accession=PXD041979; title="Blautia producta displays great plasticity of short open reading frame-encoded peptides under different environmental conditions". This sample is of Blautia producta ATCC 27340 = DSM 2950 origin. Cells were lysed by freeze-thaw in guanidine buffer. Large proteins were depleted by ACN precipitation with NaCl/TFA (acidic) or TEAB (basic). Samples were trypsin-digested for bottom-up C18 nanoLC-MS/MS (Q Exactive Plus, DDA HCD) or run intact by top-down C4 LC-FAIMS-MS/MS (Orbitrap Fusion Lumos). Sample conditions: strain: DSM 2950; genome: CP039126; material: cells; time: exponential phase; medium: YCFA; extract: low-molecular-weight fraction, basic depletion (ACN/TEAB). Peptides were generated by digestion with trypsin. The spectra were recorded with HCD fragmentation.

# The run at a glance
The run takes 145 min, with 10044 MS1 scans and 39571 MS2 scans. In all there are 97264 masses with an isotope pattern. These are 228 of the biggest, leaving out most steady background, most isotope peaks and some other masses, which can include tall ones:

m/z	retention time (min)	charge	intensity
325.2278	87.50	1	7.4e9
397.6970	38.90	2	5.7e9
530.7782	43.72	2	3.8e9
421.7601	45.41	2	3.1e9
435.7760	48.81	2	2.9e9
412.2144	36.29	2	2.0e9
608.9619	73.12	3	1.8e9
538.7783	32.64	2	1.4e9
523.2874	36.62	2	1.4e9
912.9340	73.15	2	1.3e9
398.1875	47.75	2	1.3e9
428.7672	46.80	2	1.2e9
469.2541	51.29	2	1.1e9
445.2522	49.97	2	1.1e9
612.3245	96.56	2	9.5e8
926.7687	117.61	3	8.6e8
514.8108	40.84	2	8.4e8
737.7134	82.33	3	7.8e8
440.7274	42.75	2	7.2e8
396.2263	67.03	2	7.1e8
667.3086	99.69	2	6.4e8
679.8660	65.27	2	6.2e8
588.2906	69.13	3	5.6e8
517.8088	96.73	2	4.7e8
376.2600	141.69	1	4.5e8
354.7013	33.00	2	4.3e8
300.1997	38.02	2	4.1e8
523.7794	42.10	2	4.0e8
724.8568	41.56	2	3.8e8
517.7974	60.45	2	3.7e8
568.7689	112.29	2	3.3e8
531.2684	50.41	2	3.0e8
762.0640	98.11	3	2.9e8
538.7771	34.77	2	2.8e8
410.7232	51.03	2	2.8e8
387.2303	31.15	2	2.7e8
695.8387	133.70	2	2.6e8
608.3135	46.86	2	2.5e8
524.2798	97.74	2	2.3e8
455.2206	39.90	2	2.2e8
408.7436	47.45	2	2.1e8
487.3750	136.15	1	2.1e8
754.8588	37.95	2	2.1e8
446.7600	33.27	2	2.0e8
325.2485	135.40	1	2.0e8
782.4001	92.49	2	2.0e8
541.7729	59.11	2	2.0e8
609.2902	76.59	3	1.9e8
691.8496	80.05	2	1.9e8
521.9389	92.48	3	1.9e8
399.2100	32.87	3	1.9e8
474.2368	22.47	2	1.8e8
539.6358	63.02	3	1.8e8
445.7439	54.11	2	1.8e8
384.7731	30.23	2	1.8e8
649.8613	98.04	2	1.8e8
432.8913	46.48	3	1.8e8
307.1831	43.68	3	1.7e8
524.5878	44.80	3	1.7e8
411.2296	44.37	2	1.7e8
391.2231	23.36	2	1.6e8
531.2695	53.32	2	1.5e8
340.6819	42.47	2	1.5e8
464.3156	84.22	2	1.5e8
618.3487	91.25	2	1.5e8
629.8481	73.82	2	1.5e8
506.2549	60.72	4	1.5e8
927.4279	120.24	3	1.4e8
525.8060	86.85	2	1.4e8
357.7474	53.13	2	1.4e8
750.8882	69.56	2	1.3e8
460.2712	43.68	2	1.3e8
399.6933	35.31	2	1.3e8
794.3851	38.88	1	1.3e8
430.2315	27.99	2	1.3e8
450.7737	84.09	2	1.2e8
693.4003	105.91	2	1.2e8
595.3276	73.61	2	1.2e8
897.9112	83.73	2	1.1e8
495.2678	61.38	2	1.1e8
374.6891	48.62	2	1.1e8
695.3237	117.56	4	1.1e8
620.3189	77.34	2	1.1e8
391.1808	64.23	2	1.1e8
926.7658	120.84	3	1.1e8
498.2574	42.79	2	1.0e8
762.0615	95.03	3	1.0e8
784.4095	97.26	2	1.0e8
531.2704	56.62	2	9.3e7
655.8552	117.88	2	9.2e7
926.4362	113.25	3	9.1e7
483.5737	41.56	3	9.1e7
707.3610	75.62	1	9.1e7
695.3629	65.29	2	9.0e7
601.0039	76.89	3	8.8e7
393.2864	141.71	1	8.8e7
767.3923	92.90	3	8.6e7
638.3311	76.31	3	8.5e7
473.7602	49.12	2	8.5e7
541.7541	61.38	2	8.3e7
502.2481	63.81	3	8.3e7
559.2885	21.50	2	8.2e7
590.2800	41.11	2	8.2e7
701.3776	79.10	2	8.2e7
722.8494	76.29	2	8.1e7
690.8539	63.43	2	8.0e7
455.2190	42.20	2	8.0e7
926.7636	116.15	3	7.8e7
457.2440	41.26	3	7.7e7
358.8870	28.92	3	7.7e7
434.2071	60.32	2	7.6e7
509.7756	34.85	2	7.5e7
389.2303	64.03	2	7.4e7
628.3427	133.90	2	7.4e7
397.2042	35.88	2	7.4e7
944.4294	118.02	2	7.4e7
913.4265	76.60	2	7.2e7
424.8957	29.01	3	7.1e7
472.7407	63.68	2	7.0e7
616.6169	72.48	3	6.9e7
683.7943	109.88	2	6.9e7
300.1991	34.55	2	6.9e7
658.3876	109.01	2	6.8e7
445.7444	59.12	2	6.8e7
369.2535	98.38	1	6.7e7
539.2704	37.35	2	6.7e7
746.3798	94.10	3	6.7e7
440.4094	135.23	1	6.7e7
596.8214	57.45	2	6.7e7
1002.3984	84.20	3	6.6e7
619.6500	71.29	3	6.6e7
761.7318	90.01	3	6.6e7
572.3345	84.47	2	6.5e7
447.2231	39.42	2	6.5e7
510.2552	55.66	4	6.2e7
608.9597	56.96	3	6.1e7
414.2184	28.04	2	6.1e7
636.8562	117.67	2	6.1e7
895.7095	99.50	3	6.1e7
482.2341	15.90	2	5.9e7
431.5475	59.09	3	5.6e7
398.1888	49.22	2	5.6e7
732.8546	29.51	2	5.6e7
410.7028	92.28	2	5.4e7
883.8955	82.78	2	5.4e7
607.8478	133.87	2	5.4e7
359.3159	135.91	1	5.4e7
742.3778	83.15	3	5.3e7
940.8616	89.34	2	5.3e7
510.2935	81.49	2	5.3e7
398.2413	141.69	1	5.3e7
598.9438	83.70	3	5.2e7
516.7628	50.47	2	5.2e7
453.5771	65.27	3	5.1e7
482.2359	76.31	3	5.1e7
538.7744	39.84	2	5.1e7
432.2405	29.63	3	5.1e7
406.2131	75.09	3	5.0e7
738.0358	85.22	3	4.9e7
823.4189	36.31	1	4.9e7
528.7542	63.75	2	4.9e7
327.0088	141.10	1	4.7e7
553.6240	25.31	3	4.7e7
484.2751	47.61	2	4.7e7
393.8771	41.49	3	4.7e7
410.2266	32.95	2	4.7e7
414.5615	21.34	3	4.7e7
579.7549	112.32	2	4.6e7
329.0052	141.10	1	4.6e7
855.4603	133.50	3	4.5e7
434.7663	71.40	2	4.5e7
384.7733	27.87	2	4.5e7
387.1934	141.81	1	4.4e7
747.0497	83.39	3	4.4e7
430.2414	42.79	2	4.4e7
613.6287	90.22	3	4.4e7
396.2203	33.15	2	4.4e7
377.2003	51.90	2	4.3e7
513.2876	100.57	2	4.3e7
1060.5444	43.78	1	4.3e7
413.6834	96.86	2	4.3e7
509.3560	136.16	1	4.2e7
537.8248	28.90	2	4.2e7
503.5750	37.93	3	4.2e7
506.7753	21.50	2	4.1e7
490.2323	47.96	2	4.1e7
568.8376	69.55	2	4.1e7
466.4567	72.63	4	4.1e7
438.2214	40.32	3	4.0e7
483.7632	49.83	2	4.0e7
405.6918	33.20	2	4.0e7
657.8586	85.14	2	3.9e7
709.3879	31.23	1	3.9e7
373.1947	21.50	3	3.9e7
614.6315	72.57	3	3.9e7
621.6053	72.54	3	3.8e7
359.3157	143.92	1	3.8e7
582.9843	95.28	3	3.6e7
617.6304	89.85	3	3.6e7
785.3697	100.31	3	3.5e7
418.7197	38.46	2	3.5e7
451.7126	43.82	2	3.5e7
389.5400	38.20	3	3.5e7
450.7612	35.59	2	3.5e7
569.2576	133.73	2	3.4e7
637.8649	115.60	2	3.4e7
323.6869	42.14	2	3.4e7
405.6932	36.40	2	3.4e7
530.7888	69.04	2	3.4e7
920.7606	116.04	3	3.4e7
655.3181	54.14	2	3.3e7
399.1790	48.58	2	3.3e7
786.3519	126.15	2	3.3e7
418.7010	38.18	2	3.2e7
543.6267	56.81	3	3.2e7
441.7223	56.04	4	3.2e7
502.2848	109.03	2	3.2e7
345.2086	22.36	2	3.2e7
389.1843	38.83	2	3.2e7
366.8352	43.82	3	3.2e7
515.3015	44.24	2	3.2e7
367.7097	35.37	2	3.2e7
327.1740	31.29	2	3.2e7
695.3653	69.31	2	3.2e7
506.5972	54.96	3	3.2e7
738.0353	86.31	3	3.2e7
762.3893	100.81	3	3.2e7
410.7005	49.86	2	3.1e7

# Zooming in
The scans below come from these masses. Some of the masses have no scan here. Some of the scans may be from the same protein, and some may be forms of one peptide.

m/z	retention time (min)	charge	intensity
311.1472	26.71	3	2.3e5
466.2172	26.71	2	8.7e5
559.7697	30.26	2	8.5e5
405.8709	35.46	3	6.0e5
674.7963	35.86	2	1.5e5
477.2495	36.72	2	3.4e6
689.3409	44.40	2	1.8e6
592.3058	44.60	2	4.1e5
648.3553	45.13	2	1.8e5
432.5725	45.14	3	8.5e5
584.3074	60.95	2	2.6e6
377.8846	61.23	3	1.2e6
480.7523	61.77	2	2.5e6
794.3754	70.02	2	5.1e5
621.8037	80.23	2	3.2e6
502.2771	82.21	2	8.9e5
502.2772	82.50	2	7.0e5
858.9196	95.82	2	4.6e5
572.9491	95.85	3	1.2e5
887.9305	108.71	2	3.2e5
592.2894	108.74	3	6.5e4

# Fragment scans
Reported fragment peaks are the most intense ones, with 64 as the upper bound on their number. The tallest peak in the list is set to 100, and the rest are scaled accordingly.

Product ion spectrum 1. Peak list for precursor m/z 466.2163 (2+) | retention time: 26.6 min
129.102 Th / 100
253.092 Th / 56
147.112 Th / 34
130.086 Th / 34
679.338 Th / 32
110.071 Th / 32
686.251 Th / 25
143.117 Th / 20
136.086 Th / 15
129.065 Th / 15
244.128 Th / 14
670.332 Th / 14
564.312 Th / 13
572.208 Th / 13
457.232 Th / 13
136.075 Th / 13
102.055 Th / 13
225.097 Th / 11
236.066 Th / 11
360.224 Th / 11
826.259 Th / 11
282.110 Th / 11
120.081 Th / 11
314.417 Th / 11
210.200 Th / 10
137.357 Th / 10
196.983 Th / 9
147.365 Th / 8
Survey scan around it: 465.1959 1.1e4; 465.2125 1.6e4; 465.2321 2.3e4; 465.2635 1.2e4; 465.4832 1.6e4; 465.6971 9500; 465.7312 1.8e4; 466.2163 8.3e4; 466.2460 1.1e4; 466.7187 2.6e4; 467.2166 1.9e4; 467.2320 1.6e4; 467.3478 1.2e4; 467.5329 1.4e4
Ion assignments: 147.112 is y1 +K; 360.224 is y3 +NV; 564.312 is y5 +GF; 679.338 is y6 +D; 253.092 is b2 +DH; 572.208 is b5 +DGF; 686.251 is b6 +N; 129.102 is y1-18; 130.086 is y1-17; 225.097 is a2; 110.071 is imm H; 120.081 is imm F
Putative IDs:
#1 DHDGFNVK: 0.99
Protein: Extracellular solute-binding protein (GXM18_25160, A0ABX6JE70)

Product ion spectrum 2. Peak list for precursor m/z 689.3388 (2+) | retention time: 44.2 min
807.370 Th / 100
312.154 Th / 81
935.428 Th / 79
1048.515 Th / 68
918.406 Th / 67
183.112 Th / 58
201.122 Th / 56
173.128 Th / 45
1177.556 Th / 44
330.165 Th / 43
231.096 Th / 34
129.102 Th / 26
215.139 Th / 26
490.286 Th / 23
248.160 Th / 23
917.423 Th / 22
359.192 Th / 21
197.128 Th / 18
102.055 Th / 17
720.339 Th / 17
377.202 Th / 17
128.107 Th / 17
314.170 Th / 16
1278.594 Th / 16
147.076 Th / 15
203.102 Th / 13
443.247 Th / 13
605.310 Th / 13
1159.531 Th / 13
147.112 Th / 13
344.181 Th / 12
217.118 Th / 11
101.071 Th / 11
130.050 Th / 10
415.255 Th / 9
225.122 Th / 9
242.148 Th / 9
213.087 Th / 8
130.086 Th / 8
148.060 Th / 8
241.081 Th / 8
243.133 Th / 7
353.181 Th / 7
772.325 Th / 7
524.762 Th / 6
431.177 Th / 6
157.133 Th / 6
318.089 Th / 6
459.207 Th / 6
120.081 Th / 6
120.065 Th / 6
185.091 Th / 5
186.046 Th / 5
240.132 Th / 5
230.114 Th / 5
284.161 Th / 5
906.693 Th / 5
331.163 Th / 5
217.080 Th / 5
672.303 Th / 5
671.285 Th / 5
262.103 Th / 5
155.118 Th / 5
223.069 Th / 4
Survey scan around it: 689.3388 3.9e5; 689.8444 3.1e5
Ion assignments: 147.112 is y1 +K; 248.160 is y2 +T; 377.202 is y3 +E; 490.286 is y4 +I; 605.310 is y5 +D; 720.339 is y6 +D; 807.370 is y7 +S; 935.428 is y8 +Q; 1048.515 is y9 +I; 524.762 is y9^2+; 1177.556 is y10 +E; 1278.594 is y11 +T; 201.122 is b2 +VT; 330.165 is b3 +E; 443.247 is b4 +I; 129.102 is y1-18; 130.086 is y1-17; 359.192 is y3-18; 917.423 is y8-18; 918.406 is y8-17; 183.112 is b2-18; 312.154 is b3-18; 173.128 is a2; 415.255 is a4; 203.102 is internal-TE-28; 213.087 is internal-TE-18; 215.139 is internal-EI-28; 225.122 is internal-EI-18; 231.096 is internal-TE; 242.148 is internal-IQ; 243.133 is internal-EI; 344.181 is internal-TEI; 431.177 is internal-SDDI; 459.207 is internal-DIET; 101.071 is imm Q; 102.055 is imm E
Putative IDs:
#1 VTEIQSDDIETK: 0.99
Protein: Extracellular solute-binding protein (GXM18_25160, A0ABX6JE70)

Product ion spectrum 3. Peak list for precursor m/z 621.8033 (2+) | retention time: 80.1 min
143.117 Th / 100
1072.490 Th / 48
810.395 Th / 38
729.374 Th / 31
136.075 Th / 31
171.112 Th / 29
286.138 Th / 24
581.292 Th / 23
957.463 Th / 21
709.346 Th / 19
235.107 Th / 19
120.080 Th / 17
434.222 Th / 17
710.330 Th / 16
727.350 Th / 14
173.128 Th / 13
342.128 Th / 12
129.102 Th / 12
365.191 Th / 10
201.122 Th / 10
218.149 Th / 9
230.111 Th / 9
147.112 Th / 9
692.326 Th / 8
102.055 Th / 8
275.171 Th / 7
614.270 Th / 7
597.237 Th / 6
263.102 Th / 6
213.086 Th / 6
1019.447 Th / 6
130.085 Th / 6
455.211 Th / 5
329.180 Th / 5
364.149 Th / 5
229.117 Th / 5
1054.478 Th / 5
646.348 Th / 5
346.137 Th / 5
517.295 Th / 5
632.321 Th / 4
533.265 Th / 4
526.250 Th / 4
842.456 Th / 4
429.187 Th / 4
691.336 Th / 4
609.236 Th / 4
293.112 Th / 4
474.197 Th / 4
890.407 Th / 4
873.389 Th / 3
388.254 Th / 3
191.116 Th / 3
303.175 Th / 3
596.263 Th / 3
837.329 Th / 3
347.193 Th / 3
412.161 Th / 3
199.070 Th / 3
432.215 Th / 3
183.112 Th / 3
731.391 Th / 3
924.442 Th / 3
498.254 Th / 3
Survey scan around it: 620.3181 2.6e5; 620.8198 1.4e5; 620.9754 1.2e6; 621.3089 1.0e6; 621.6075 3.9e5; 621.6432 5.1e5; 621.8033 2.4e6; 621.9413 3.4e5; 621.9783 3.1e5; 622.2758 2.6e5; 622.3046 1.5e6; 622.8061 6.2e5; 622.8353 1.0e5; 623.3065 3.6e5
Ion assignments: 147.112 is y1 +K; 218.149 is y2 +A; 347.193 is y3 +E; 434.222 is y4 +S; 581.292 is y5 +F; 709.346 is y6 +Q; 810.395 is y7 +T; 957.463 is y8 +F; 1072.490 is y9 +D; 171.112 is b2 +GI; 286.138 is b3 +D; 129.102 is y1-18; 130.085 is y1-17; 201.122 is y2-17; 329.180 is y3-18; 691.336 is y6-18; 692.326 is y6-17; 1054.478 is y9-18; 143.117 is a2; 229.117 is internal-ID; 230.111 is internal-TQ; 235.107 is internal-FS; 263.102 is internal-DF; 346.137 is internal-DFT-18; 364.149 is internal-DFT; 102.055 is imm E; 120.080 is imm F
Putative IDs:
#1 GIDFTQFSEAK: 0.99
Protein: Extracellular solute-binding protein (GXM18_25160, A0ABX6JE70)
Probably co-isolated: QHYANLYEIPDELAGK (3+, m/z 620.98): 275.171 is y3; 388.254 is y4; 429.187 is b3; 517.295 is y5; 632.321 is y6; 727.350 is b6; 729.374 is y7; 842.456 is y8; 890.407 is b7; 1019.447 is b8

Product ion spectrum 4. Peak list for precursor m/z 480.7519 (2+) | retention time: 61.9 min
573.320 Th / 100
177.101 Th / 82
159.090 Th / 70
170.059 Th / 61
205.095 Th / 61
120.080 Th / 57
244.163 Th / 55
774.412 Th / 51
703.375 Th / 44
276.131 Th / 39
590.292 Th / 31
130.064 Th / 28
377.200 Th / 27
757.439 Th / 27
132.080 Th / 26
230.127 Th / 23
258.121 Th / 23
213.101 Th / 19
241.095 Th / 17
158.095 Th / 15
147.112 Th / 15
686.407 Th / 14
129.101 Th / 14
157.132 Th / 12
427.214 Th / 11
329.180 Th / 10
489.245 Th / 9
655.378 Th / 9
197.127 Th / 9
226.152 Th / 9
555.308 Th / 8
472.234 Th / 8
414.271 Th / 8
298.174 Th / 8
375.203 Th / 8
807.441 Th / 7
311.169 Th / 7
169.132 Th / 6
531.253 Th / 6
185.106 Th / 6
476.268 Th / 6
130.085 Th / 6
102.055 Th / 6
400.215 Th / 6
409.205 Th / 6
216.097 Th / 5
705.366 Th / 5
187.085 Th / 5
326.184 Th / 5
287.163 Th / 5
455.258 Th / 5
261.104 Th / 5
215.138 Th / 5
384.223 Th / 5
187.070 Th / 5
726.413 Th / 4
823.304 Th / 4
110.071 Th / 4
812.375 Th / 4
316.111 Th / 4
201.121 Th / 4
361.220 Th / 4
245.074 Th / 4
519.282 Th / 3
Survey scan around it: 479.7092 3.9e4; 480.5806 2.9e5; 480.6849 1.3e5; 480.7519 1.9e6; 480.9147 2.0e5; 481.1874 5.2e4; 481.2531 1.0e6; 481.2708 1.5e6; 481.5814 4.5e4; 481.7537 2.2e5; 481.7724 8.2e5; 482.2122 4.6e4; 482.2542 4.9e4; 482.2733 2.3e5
Ion assignments: 147.112 is y1 +K; 244.163 is y2 +P; 375.203 is y3 +M; 489.245 is y4 +N; 590.292 is y5 +T; 703.375 is y6 +I; 774.412 is y7 +A; 258.121 is b2 +WA; 129.101 is y1-18; 130.085 is y1-17; 226.152 is y2-18; 230.127 is a2; 472.234 is precursor-17^2+; 311.169 is internal-ITN-18; 329.180 is internal-ITN; 400.215 is internal-AITN; 159.090 is imm W
Putative IDs:
#1 WAITNMPK: 0.99
Protein: Extracellular solute-binding protein (GXM18_25160, A0ABX6JE70)
Probably co-isolated: GFAIPVTEK (2+, m/z 481.27): 205.095 is b2; 276.131 is b3; 377.200 is y3; 476.268 is y4; 573.320 is y5; 686.407 is y6; 757.439 is y7

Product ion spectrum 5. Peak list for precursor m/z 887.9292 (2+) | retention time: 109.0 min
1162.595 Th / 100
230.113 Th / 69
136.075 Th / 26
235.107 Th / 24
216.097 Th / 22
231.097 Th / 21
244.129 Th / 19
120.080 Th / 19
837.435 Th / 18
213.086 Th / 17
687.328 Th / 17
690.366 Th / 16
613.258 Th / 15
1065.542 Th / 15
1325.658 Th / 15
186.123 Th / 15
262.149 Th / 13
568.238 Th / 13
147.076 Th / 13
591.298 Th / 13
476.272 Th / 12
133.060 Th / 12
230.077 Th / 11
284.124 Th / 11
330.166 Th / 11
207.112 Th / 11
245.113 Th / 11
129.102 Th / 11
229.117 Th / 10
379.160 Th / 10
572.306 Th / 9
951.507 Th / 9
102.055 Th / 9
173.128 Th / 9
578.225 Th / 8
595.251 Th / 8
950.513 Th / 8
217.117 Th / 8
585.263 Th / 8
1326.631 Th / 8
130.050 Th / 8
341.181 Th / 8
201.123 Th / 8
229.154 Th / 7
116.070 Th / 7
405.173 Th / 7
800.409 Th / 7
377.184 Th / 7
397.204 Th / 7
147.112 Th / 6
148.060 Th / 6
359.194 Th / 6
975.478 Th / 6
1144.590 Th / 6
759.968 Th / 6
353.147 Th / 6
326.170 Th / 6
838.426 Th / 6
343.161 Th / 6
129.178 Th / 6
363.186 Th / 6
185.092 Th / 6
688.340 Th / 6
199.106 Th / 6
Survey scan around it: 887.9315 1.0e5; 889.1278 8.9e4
Ion assignments: 147.112 is y1 +K; 363.186 is y3 +TD; 476.272 is y4 +L; 591.298 is y5 +D; 690.366 is y6 +V; 837.435 is y7 +F; 950.513 is y8 +I; 1065.542 is y9 +D; 1162.595 is y10 +P; 1325.658 is y11 +Y; 235.107 is b2 +YA; 613.258 is b5 +TNY; 129.102 is y1-18; 244.129 is y2-18; 245.113 is y2-17; 1144.590 is y10-18; 595.251 is b5-18; 207.112 is a2; 585.263 is a5; 185.092 is internal-PD-28; 201.123 is internal-DI-28; 213.086 is internal-PD; 216.097 is internal-TN; 229.117 is internal-DI; 326.170 is internal-PDI; 330.166 is internal-DLT; 379.160 is internal-TNY; 572.306 is internal-PDIFV; 687.328 is internal-PDIFVD; 120.080 is imm F; 136.075 is imm Y
Putative IDs:
#1 YATNYPDIFVDLTDK: 0.99
Protein: Extracellular solute-binding protein (GXM18_25160, A0ABX6JE70)

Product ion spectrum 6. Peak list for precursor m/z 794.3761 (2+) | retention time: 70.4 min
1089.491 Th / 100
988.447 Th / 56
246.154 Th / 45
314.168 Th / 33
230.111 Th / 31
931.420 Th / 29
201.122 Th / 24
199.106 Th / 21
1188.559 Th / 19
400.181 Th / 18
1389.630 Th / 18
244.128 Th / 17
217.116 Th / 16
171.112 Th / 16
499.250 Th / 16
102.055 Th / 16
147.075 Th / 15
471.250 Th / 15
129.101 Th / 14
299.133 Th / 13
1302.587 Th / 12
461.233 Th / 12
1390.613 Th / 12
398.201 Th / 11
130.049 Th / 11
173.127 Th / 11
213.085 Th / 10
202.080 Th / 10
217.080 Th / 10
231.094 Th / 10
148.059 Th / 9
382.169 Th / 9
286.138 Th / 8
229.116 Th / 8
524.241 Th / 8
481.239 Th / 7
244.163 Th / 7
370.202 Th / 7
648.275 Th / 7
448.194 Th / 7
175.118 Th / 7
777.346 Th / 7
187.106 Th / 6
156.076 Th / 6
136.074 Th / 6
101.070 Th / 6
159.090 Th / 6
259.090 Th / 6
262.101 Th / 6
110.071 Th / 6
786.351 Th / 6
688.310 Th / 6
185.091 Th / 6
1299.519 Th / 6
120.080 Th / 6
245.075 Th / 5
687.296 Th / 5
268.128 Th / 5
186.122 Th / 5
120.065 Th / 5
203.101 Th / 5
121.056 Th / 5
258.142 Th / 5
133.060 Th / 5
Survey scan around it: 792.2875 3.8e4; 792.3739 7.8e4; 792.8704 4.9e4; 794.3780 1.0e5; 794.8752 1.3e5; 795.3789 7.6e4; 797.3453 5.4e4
Ion assignments: 175.118 is y1 +R; 246.154 is y2 +A; 524.241 is y4 +YD; 687.296 is y5 +Y; 931.420 is y7 +PF; 988.447 is y8 +G; 1089.491 is y9 +T; 1188.559 is y10 +V; 1302.587 is y11 +N; 1389.630 is y12 +S; 199.106 is b2 +TP; 286.138 is b3 +S; 400.181 is b4 +N; 499.250 is b5 +V; 268.128 is b3-18; 382.169 is b4-18; 481.239 is b5-18; 171.112 is a2; 258.142 is a3; 471.250 is a5; 173.127 is internal-VT-28; 185.091 is internal-PS; 201.122 is internal-VT; 202.080 is internal-SN; 299.133 is internal-PSN; 398.201 is internal-PSNV; 120.080 is imm F; 136.074 is imm Y
Putative IDs:
#1 TPSNVTGPFYYDAR: 0.99
Protein: Extracellular solute-binding protein (GXM18_25160, A0ABX6JE70)

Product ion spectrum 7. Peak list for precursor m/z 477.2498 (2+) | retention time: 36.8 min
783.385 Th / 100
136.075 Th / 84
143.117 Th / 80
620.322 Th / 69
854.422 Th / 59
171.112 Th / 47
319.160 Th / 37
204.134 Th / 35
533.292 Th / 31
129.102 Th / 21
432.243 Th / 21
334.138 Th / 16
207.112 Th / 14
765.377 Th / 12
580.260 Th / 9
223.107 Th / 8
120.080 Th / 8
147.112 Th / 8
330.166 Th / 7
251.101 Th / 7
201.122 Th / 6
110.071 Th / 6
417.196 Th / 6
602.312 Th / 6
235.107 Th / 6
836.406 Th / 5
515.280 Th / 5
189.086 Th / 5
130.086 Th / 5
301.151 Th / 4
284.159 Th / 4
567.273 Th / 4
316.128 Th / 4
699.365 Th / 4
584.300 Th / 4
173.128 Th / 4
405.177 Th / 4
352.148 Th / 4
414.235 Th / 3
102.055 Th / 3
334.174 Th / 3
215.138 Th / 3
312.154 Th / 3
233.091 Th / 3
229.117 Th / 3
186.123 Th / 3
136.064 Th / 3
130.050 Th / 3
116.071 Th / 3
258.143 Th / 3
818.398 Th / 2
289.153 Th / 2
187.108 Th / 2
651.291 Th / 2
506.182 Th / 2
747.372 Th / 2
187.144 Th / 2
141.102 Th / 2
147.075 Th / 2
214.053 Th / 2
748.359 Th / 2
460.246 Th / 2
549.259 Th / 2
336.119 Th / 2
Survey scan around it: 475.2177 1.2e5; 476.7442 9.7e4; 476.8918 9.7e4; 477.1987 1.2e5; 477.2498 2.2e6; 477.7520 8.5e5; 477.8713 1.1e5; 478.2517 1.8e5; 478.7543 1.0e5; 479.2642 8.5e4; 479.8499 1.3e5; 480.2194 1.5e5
Ion assignments: 147.112 is y1 +K; 204.134 is y2 +G; 319.160 is y3 +D; 432.243 is y4 +L; 533.292 is y5 +T; 620.322 is y6 +S; 783.385 is y7 +Y; 854.422 is y8 +A; 171.112 is b2 +VA; 334.174 is b3 +Y; 129.102 is y1-18; 130.086 is y1-17; 186.123 is y2-18; 187.108 is y2-17; 301.151 is y3-18; 414.235 is y4-18; 515.280 is y5-18; 258.143 is y5-18^2+; 602.312 is y6-18; 765.377 is y7-18; 836.406 is y8-18; 143.117 is a2; 187.144 is internal-TL-28; 189.086 is internal-ST; 201.122 is internal-LD-28; 207.112 is internal-AY-28; 215.138 is internal-TL; 223.107 is internal-YS-28; 229.117 is internal-LD; 233.091 is internal-YS-18; 235.107 is internal-AY; 251.101 is internal-YS; 312.154 is internal-TLD-18; 330.166 is internal-TLD; 334.138 is internal-YST-18; 352.148 is internal-YST; 417.196 is internal-STLD; 136.075 is imm Y
Putative IDs:
#1 VAYSTLDGK: 0.99
Protein: Extracellular solute-binding protein (GXM18_25160, A0ABX6JE70)

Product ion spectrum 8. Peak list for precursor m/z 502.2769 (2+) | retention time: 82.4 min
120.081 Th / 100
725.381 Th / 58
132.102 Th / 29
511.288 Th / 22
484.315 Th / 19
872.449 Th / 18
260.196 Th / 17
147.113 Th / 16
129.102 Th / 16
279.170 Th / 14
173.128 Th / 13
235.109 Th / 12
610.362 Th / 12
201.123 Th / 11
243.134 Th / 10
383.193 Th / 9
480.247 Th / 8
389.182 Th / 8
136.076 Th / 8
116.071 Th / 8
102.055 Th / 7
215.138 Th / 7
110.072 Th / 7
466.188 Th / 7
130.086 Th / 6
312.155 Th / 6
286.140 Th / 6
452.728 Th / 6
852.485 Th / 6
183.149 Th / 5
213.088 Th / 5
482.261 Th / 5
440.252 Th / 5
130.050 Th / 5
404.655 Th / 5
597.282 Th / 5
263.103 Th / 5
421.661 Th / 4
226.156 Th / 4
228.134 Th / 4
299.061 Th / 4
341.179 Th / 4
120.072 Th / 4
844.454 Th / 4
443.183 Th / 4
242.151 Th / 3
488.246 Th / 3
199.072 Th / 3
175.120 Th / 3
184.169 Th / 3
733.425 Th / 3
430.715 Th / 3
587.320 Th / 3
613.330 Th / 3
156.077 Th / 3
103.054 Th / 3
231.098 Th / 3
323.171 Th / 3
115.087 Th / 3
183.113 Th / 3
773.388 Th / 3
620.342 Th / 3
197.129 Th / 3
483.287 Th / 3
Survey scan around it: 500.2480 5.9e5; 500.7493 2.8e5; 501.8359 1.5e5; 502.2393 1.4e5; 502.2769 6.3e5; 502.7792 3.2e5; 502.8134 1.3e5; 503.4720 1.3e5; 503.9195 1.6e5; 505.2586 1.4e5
Ion assignments: 132.102 is y1 +L; 279.170 is y2 +F; 226.156 is b2 +KP; 341.179 is b3 +D; 440.252 is b4 +V; 511.288 is b5 +A; 610.362 is b6 +V; 725.381 is b7 +D; 872.449 is b8 +F; 323.171 is b3-18; 844.454 is a8; 213.088 is internal-PD; 235.109 is internal-DF-28; 263.103 is internal-DF; 286.140 is internal-DVA; 312.155 is internal-PDV; 383.193 is internal-PDVA; 482.261 is internal-PDVAV; 120.081 is imm F
Putative IDs:
#1 KPDVAVDFL: 0.99
Protein: Extracellular solute-binding protein (GXM18_25160, A0ABX6JE70)

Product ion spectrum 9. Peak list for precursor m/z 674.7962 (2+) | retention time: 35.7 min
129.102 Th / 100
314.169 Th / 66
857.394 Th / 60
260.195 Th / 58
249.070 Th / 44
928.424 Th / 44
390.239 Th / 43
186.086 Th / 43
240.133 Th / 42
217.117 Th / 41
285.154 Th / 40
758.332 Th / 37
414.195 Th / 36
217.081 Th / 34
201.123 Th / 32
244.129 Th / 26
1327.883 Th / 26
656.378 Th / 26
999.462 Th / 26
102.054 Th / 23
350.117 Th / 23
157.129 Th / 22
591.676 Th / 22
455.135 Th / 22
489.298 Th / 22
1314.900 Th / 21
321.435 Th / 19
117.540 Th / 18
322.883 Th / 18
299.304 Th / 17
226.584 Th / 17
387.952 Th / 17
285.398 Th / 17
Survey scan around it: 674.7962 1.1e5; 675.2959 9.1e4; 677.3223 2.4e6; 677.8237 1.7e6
Ion assignments: 249.070 is y2 +DD; 350.117 is y3 +T; 244.129 is b2 +KD; 758.332 is b8; 857.394 is b9 +V; 928.424 is b10 +A; 999.462 is b11 +A; 102.054 is imm E
Putative IDs:
#1 KDDAAGEAVAATDD: 0.90
Protein: Extracellular solute-binding protein (GXM18_25160, A0ABX6JE70)

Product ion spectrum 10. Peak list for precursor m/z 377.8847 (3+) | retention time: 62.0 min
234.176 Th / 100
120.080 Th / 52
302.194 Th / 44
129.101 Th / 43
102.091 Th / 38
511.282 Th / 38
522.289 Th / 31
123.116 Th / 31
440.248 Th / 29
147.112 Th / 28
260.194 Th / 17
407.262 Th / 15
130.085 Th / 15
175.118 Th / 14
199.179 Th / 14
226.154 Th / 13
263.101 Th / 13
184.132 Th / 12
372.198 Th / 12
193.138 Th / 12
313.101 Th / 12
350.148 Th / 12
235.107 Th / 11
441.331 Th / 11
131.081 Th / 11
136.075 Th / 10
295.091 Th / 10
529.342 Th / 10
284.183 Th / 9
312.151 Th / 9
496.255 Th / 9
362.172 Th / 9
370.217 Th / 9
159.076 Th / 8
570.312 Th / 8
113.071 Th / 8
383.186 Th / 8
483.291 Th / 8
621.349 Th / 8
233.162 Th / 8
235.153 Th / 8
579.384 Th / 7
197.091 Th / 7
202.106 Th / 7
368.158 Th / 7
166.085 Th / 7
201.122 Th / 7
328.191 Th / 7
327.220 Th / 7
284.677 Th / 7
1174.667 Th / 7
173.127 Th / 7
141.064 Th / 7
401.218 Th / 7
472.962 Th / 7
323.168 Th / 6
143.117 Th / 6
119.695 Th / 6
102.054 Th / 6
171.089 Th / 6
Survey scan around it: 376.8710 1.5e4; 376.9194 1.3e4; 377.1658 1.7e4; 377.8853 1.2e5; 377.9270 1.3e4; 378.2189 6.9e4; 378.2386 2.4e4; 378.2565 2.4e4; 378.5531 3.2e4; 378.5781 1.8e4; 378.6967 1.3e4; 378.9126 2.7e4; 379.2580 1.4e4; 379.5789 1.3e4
Relative to scan 8, the neutral mass is about 128.09 Da heavier. Recurring here: that scan's b2, b4 and b5. Shifted by that mass: that scan's y1 to 260.194 (y2 here), y2 to 407.262 (y3 here).
Ion assignments: 147.112 is y1 +K; 260.194 is y2 +L; 407.262 is y3 +F; 522.289 is y4 +D; 621.349 is y5 +V; 226.154 is b2 +KP; 440.248 is b4 +DV; 511.282 is b5 +A; 129.101 is y1-18; 130.085 is y1-17; 323.168 is b3-18; 483.291 is a5; 312.151 is internal-PDV; 120.080 is imm F
Putative IDs:
#1 KPDVAVDFLK: 0.99
Protein: Extracellular solute-binding protein (GXM18_25160, A0ABX6JE70)

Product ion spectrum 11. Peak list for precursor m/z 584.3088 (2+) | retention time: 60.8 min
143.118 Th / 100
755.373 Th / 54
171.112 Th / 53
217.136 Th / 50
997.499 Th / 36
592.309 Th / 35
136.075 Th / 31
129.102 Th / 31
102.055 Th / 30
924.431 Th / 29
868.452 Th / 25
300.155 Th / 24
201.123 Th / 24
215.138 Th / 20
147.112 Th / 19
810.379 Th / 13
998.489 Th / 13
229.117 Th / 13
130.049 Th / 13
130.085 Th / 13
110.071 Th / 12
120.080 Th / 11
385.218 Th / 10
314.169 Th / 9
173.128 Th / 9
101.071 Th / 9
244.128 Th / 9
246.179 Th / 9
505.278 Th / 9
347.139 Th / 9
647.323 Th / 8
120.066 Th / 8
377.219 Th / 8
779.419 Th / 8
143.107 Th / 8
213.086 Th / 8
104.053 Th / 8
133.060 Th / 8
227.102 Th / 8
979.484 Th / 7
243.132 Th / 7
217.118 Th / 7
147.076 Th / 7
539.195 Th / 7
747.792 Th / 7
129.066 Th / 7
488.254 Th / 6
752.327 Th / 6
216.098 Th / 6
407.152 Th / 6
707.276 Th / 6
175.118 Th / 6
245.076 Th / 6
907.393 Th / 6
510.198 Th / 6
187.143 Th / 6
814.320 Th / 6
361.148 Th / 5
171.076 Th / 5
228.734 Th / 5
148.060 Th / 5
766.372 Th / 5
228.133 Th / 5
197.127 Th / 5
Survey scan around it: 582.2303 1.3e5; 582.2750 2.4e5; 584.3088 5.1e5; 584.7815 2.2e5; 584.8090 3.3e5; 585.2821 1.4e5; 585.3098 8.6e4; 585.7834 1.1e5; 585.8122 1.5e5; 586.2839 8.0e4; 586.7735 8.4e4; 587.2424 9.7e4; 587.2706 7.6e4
Ion assignments: 147.112 is y1 +K; 246.179 is y2 +V; 377.219 is y3 +M; 505.278 is y4 +Q; 592.309 is y5 +S; 755.373 is y6 +Y; 868.452 is y7 +I; 997.499 is y8 +E; 171.112 is b2 +AV; 300.155 is b3 +E; 129.102 is y1-18; 130.085 is y1-17; 488.254 is y4-17; 979.484 is y8-18; 143.118 is a2; 201.123 is internal-VE-28; 215.138 is internal-EI-28; 216.098 is internal-SQ; 229.117 is internal-VE; 243.132 is internal-EI; 347.139 is internal-SQM; 510.198 is internal-YSQM; 101.071 is imm Q; 102.055 is imm E; 104.053 is imm M; 136.075 is imm Y
Putative IDs:
#1 AVEIYSQMVK: 0.99
Protein: Extracellular solute-binding protein (GXM18_25160, A0ABX6JE70)

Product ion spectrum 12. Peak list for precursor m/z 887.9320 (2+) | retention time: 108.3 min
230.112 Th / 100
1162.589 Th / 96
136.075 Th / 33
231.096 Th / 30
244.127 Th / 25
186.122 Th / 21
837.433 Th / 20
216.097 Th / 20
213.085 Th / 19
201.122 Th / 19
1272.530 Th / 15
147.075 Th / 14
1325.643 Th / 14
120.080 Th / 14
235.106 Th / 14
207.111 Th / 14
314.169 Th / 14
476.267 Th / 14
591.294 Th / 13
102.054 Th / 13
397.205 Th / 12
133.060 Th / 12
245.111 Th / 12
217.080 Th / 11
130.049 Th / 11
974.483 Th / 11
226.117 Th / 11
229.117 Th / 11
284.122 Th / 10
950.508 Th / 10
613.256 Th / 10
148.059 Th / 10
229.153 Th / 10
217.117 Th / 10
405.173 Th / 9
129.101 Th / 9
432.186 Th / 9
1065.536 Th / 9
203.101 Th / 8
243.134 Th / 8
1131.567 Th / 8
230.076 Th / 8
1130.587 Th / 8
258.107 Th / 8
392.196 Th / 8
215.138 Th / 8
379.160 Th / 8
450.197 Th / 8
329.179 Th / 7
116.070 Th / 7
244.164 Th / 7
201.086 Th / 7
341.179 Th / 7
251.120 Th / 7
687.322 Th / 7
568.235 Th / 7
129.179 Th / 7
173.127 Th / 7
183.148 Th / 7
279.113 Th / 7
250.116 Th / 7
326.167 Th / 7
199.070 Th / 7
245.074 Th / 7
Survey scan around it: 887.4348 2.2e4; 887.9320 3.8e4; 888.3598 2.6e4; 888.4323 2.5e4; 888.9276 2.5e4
Same precursor as scan 5. The peaks in common include that scan's b5, y4, y5, y7, y8, y9, y10 and y11.
Ion assignments: 476.267 is y4; 591.294 is y5 +D; 837.433 is y7 +FV; 950.508 is y8 +I; 1065.536 is y9 +D; 1162.589 is y10 +P; 1325.643 is y11 +Y; 235.106 is b2 +YA; 450.197 is b4 +TN; 613.256 is b5 +Y; 129.101 is y1-18; 244.127 is y2-18; 245.111 is y2-17; 432.186 is b4-18; 207.111 is a2; 326.167 is internal-PDI; 379.160 is internal-TNY; 120.080 is imm F; 136.075 is imm Y
Putative IDs:
#1 YATNYPDIFVDLTDK: 0.99
Protein: Extracellular solute-binding protein (GXM18_25160, A0ABX6JE70)

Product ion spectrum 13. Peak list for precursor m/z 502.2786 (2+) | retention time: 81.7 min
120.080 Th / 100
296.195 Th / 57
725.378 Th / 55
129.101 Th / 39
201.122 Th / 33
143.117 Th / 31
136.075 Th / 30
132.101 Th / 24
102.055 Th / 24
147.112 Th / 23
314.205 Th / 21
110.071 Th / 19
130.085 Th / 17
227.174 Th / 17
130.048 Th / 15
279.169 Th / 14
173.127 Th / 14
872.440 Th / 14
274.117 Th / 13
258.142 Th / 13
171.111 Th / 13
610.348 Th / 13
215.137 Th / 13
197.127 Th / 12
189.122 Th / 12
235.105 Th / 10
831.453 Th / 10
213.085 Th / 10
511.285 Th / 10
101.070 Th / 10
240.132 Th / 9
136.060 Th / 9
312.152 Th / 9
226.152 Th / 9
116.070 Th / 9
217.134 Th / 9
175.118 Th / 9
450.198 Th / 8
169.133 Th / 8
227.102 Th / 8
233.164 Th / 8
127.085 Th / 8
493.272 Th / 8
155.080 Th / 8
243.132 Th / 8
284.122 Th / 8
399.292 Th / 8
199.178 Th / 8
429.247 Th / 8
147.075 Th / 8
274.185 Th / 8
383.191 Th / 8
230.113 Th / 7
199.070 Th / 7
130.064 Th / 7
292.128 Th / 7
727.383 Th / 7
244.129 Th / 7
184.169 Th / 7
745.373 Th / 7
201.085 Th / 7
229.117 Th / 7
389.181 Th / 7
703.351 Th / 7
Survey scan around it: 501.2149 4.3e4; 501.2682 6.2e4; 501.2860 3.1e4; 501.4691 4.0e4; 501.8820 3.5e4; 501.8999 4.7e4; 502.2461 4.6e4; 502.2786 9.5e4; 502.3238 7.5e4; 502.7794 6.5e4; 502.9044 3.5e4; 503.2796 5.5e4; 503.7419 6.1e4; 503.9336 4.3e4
Same precursor as scan 8. The peaks in common include that scan's b2, b5, b6, b7, b8, y1 and y2.
Ion assignments: 132.101 is y1 +L; 279.169 is y2 +F; 493.272 is y4 +VD; 226.152 is b2 +KP; 511.285 is b5 +DVA; 610.348 is b6 +V; 725.378 is b7 +D; 872.440 is b8 +F; 312.152 is internal-PDV; 383.191 is internal-PDVA; 120.080 is imm F
Putative IDs:
#1 KPDVAVDFL: 0.98
Protein: Extracellular solute-binding protein (GXM18_25160, A0ABX6JE70)

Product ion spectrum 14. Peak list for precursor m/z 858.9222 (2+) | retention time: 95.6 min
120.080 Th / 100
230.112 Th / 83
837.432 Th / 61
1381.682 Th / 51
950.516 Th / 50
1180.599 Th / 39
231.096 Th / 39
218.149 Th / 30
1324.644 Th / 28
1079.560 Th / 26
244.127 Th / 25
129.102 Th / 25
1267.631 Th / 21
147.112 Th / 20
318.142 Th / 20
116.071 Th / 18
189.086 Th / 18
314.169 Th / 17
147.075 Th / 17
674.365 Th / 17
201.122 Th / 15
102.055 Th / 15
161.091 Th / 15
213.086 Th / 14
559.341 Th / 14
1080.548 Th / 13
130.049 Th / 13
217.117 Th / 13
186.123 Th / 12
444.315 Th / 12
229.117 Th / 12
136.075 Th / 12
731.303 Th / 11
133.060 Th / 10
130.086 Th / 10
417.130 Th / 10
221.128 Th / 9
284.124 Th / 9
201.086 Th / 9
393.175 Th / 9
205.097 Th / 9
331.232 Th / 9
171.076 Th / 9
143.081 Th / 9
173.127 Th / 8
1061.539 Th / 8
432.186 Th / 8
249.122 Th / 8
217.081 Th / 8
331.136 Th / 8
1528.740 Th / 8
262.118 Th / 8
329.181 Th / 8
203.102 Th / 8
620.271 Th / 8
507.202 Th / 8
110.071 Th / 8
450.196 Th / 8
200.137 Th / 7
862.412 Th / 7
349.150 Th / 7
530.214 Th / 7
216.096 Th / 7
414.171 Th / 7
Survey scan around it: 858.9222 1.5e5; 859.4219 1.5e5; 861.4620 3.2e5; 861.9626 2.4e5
Ion assignments: 147.112 is y1 +K; 218.149 is y2 +A; 331.232 is y3 +I; 444.315 is y4 +L; 559.341 is y5 +D; 674.365 is y6 +D; 837.432 is y7 +Y; 950.516 is y8 +L; 1079.560 is y9 +E; 1180.599 is y10 +T; 1267.631 is y11 +S; 1324.644 is y12 +G; 1381.682 is y13 +G; 1528.740 is y14 +F; 189.086 is b2 +ST; 393.175 is b4 +FG; 450.196 is b5 +G; 129.102 is y1-18; 130.086 is y1-17; 200.137 is y2-18; 201.122 is y2-17; 1061.539 is y9-18; 171.076 is b2-18; 318.142 is b3-18; 432.186 is b5-18; 620.271 is b7-18; 161.091 is a2; 203.102 is internal-TE-28; 205.097 is internal-FG; 213.086 is internal-TE-18; 221.128 is internal-TF-28; 229.117 is internal-DL; 231.096 is internal-TE; 249.122 is internal-TF; 262.118 is internal-FGG; 349.150 is internal-FGGS; 507.202 is internal-LYDD; 102.055 is imm E; 120.080 is imm F; 136.075 is imm Y
Putative IDs:
#1 STFGGSTELYDDLIAK: 0.99
Protein: Extracellular solute-binding protein (GXM18_25160, A0ABX6JE70)

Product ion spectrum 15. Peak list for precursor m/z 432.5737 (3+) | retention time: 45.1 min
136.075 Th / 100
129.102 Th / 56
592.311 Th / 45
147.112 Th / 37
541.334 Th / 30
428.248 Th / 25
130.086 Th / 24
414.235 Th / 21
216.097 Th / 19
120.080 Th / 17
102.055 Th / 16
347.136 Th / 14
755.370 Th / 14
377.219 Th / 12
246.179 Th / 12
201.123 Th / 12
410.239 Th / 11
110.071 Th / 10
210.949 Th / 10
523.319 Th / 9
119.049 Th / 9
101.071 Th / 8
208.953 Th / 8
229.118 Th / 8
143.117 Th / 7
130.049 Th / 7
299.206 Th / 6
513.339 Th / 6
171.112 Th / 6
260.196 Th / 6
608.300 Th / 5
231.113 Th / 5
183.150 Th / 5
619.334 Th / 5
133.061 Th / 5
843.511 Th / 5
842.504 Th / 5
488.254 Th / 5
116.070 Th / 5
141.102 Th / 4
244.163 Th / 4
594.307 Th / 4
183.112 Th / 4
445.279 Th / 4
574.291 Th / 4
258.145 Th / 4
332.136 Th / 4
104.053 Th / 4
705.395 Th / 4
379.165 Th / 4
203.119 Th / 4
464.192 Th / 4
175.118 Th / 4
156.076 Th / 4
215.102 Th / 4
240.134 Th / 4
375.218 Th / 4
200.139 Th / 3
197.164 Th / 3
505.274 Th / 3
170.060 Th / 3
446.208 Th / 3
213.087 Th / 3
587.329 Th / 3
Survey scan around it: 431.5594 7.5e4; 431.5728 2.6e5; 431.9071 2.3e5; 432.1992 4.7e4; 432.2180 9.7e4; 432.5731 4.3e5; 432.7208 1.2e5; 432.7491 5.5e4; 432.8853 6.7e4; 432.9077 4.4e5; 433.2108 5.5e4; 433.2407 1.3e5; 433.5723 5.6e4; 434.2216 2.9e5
Against scan 11, this peptide measures about 128.10 Da heavier. Recurring here: scan 11's y1, y2, y3, y4, y5 and y6. Moved by the same mass: scan 11's b2 to 299.206 (b3 here), b3 to 428.248 (b4 here).
Ion assignments: 147.112 is y1 +K; 246.179 is y2 +V; 377.219 is y3 +M; 505.274 is y4 +Q; 592.311 is y5 +S; 755.370 is y6 +Y; 200.139 is b2 +KA; 299.206 is b3 +V; 428.248 is b4 +E; 541.334 is b5 +I; 129.102 is y1-18; 130.086 is y1-17; 488.254 is y4-17; 574.291 is y5-18; 183.112 is b2-17; 141.102 is b3-18^2+; 410.239 is b4-18; 523.319 is b5-18; 513.339 is a5; 143.117 is internal-AV-28; 171.112 is internal-AV; 201.123 is internal-VE-28; 203.119 is internal-MV-28; 216.097 is internal-SQ; 229.118 is internal-VE; 231.113 is internal-MV; 347.136 is internal-SQM; 446.208 is internal-SQMV; 101.071 is imm Q; 102.055 is imm E; 104.053 is imm M; 136.075 is imm Y
Putative IDs:
#1 KAVEIYSQMVK: 0.99
Protein: Extracellular solute-binding protein (GXM18_25160, A0ABX6JE70)

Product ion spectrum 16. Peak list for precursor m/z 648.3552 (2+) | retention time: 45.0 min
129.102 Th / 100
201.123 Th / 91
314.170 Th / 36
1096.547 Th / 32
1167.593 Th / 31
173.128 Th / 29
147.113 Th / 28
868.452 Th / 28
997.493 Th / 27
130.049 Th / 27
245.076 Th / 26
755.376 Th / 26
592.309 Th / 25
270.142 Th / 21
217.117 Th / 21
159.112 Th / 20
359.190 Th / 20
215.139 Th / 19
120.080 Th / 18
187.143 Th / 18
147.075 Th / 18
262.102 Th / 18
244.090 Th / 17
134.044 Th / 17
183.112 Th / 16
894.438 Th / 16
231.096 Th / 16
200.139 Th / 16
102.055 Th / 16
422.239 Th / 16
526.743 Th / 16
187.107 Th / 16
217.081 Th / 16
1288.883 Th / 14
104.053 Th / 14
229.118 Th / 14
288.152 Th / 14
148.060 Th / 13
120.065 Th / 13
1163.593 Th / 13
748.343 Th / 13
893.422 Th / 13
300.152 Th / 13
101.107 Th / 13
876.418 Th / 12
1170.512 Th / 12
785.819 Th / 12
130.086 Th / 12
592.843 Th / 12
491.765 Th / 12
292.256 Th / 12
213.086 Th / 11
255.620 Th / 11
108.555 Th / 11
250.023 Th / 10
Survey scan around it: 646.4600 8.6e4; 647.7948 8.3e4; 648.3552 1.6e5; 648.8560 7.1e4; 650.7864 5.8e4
The same neutral mass as scan 15, at another charge and at about the same time. Shared peaks include that scan's b2, y1, y5 and y6.
Ion assignments: 147.113 is y1 +K; 592.309 is y5; 755.376 is y6 +Y; 868.452 is y7 +I; 997.493 is y8 +E; 1096.547 is y9 +V; 1167.593 is y10 +A; 200.139 is b2 +KA; 129.102 is y1-18; 130.086 is y1-17; 288.152 is y5-17^2+; 183.112 is b2-17; 101.107 is a1; 300.152 is internal-AVE; 102.055 is imm E; 104.053 is imm M
Putative IDs:
#1 KAVEIYSQMVK: 0.99
Protein: Extracellular solute-binding protein (GXM18_25160, A0ABX6JE70)

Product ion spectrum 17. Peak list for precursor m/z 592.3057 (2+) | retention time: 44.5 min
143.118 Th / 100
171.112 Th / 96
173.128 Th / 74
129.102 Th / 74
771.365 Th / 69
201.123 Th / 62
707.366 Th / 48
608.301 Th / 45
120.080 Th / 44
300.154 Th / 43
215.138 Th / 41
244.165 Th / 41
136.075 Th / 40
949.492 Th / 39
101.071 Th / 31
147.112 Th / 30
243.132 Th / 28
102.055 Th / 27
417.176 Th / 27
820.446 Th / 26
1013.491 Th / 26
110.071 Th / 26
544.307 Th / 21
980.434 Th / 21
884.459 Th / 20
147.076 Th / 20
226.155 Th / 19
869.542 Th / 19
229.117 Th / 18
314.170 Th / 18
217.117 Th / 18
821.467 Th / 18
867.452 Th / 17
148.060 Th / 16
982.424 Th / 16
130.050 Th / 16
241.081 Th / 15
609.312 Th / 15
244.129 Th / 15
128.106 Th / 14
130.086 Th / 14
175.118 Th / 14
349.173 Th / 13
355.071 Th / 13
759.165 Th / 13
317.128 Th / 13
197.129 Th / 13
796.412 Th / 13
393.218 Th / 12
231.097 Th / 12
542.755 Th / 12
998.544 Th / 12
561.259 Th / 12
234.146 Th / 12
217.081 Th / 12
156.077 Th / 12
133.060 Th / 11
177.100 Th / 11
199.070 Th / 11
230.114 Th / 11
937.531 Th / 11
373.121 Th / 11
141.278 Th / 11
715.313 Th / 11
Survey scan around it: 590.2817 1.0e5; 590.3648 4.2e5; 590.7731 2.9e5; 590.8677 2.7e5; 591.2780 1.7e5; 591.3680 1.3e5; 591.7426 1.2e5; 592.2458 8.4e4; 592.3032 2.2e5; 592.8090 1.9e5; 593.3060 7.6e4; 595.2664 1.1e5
Against scan 11, the neutral mass is about 15.99 Da heavier. The peaks in common include scan 11's b2, b3 and y1. Moved by the same mass: scan 11's y3 to 393.218, y5 to 608.301, y6 to 771.365, y7 to 884.459, y8 to 1013.491.
Ion assignments: 147.112 is y1 +K; 393.218 is y3 +M(+15.99)V; 608.301 is y5 +SQ; 771.365 is y6 +Y; 884.459 is y7 +I; 1013.491 is y8 +E; 171.112 is b2 +AV; 300.154 is b3 +E; 129.102 is y1-18; 130.086 is y1-17; 544.307 is y5-64; 707.366 is y6-64; 949.492 is y8-64; 143.118 is a2; 101.071 is imm Q; 102.055 is imm E; 136.075 is imm Y
Putative IDs:
#1 AVEIYSQM(+15.99)VK: 0.99
Protein: Extracellular solute-binding protein (GXM18_25160, A0ABX6JE70)

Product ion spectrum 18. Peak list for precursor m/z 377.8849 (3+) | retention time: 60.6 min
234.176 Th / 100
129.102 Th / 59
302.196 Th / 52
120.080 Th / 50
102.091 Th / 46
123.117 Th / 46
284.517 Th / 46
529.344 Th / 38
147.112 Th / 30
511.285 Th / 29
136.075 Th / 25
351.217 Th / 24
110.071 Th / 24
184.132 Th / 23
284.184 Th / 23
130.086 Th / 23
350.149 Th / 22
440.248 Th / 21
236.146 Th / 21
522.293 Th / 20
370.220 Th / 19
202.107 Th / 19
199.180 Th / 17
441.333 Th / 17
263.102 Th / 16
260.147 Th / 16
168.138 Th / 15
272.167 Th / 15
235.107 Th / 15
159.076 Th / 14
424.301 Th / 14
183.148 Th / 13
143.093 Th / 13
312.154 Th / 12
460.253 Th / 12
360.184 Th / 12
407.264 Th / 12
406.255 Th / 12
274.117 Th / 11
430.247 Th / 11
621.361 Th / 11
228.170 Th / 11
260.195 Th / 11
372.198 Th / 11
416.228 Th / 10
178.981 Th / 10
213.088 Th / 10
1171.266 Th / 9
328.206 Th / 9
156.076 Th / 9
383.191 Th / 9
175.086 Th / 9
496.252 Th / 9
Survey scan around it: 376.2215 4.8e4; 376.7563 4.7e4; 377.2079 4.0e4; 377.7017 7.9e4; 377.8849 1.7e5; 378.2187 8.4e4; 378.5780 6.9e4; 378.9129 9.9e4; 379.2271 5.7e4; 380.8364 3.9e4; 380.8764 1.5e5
Same precursor as scan 10. Recurring here: that scan's b4, b5, y1, y2, y3, y4 and y5.
Ion assignments: 147.112 is y1 +K; 260.195 is y2 +L; 407.264 is y3 +F; 522.293 is y4 +D; 621.361 is y5 +V; 440.248 is b4; 511.285 is b5 +A; 129.102 is y1-18; 130.086 is y1-17; 120.080 is imm F
Putative IDs:
#1 KPDVAVDFLK: 0.99
Protein: Extracellular solute-binding protein (GXM18_25160, A0ABX6JE70)

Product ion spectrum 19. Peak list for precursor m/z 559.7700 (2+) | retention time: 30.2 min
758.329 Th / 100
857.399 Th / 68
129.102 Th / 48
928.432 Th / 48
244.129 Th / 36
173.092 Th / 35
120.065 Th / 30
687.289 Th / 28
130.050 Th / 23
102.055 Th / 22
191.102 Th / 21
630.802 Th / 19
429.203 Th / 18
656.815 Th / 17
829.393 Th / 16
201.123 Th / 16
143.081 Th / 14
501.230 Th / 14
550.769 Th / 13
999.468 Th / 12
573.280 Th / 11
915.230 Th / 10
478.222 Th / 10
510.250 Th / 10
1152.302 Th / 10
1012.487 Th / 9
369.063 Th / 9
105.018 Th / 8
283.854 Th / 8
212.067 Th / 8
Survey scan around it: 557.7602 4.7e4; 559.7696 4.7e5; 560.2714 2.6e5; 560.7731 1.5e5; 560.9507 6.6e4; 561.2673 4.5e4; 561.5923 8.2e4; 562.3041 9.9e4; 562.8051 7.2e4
Relative to scan 9, the neutral mass is about 230.05 Da lighter. The peaks in common include scan 9's b2, b8, b9, b10 and b11. Moved by the same mass: scan 9's y3 to 120.065 (y1 here).
Ion assignments: 120.065 is y1 +T; 191.102 is y2 +A; 244.129 is b2 +KD; 501.230 is b5 +DAA; 687.289 is b7 +GE; 758.329 is b8 +A; 857.399 is b9 +V; 429.203 is b9^2+; 928.432 is b10 +A; 999.468 is b11 +A; 102.055 is y1-18; 173.092 is y2-18; 550.769 is precursor-18^2+; 143.081 is internal-AA
Putative IDs:
#1 KDDAAGEAVAAT: 0.99
Protein: Extracellular solute-binding protein (GXM18_25160, A0ABX6JE70)

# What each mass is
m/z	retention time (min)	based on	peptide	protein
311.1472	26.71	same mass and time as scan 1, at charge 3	DHDGFNVK	Extracellular solute-binding protein (A0ABX6JE70)
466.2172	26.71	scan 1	DHDGFNVK	Extracellular solute-binding protein (A0ABX6JE70)
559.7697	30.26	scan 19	KDDAAGEAVAAT	Extracellular solute-binding protein (A0ABX6JE70)
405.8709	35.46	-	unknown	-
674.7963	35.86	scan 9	KDDAAGEAVAATDD	Extracellular solute-binding protein (A0ABX6JE70)
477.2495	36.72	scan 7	VAYSTLDGK	Extracellular solute-binding protein (A0ABX6JE70)
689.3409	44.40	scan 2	VTEIQSDDIETK	Extracellular solute-binding protein (A0ABX6JE70)
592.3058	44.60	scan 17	AVEIYSQM(+15.99)VK	Extracellular solute-binding protein (A0ABX6JE70)
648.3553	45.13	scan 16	KAVEIYSQMVK	Extracellular solute-binding protein (A0ABX6JE70)
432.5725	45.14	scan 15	KAVEIYSQMVK	Extracellular solute-binding protein (A0ABX6JE70)
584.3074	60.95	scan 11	AVEIYSQMVK	Extracellular solute-binding protein (A0ABX6JE70)
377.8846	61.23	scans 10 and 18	KPDVAVDFLK	Extracellular solute-binding protein (A0ABX6JE70)
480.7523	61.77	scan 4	WAITNMPK	Extracellular solute-binding protein (A0ABX6JE70)
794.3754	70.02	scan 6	TPSNVTGPFYYDAR	Extracellular solute-binding protein (A0ABX6JE70)
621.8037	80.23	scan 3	GIDFTQFSEAK	Extracellular solute-binding protein (A0ABX6JE70)
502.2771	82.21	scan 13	KPDVAVDFL	Extracellular solute-binding protein (A0ABX6JE70)
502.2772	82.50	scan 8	KPDVAVDFL	Extracellular solute-binding protein (A0ABX6JE70)
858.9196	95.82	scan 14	STFGGSTELYDDLIAK	Extracellular solute-binding protein (A0ABX6JE70)
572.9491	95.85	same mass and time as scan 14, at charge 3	STFGGSTELYDDLIAK	Extracellular solute-binding protein (A0ABX6JE70)
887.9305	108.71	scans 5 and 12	YATNYPDIFVDLTDK	Extracellular solute-binding protein (A0ABX6JE70)
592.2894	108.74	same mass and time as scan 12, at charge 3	YATNYPDIFVDLTDK	Extracellular solute-binding protein (A0ABX6JE70)

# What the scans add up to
- Scans 1, 2, 3, 4, 5, 6, 7, 8, 9, 10, 11, 12, 13, 14, 15, 16, 17, 18 and 19: 14 peptides of Extracellular solute-binding protein (GXM18_25160, A0ABX6JE70). These scans cover residues 47-60, 88-107, 134-168, 260-270, 315-322, 348-373 and 411-424 of its 458 residues.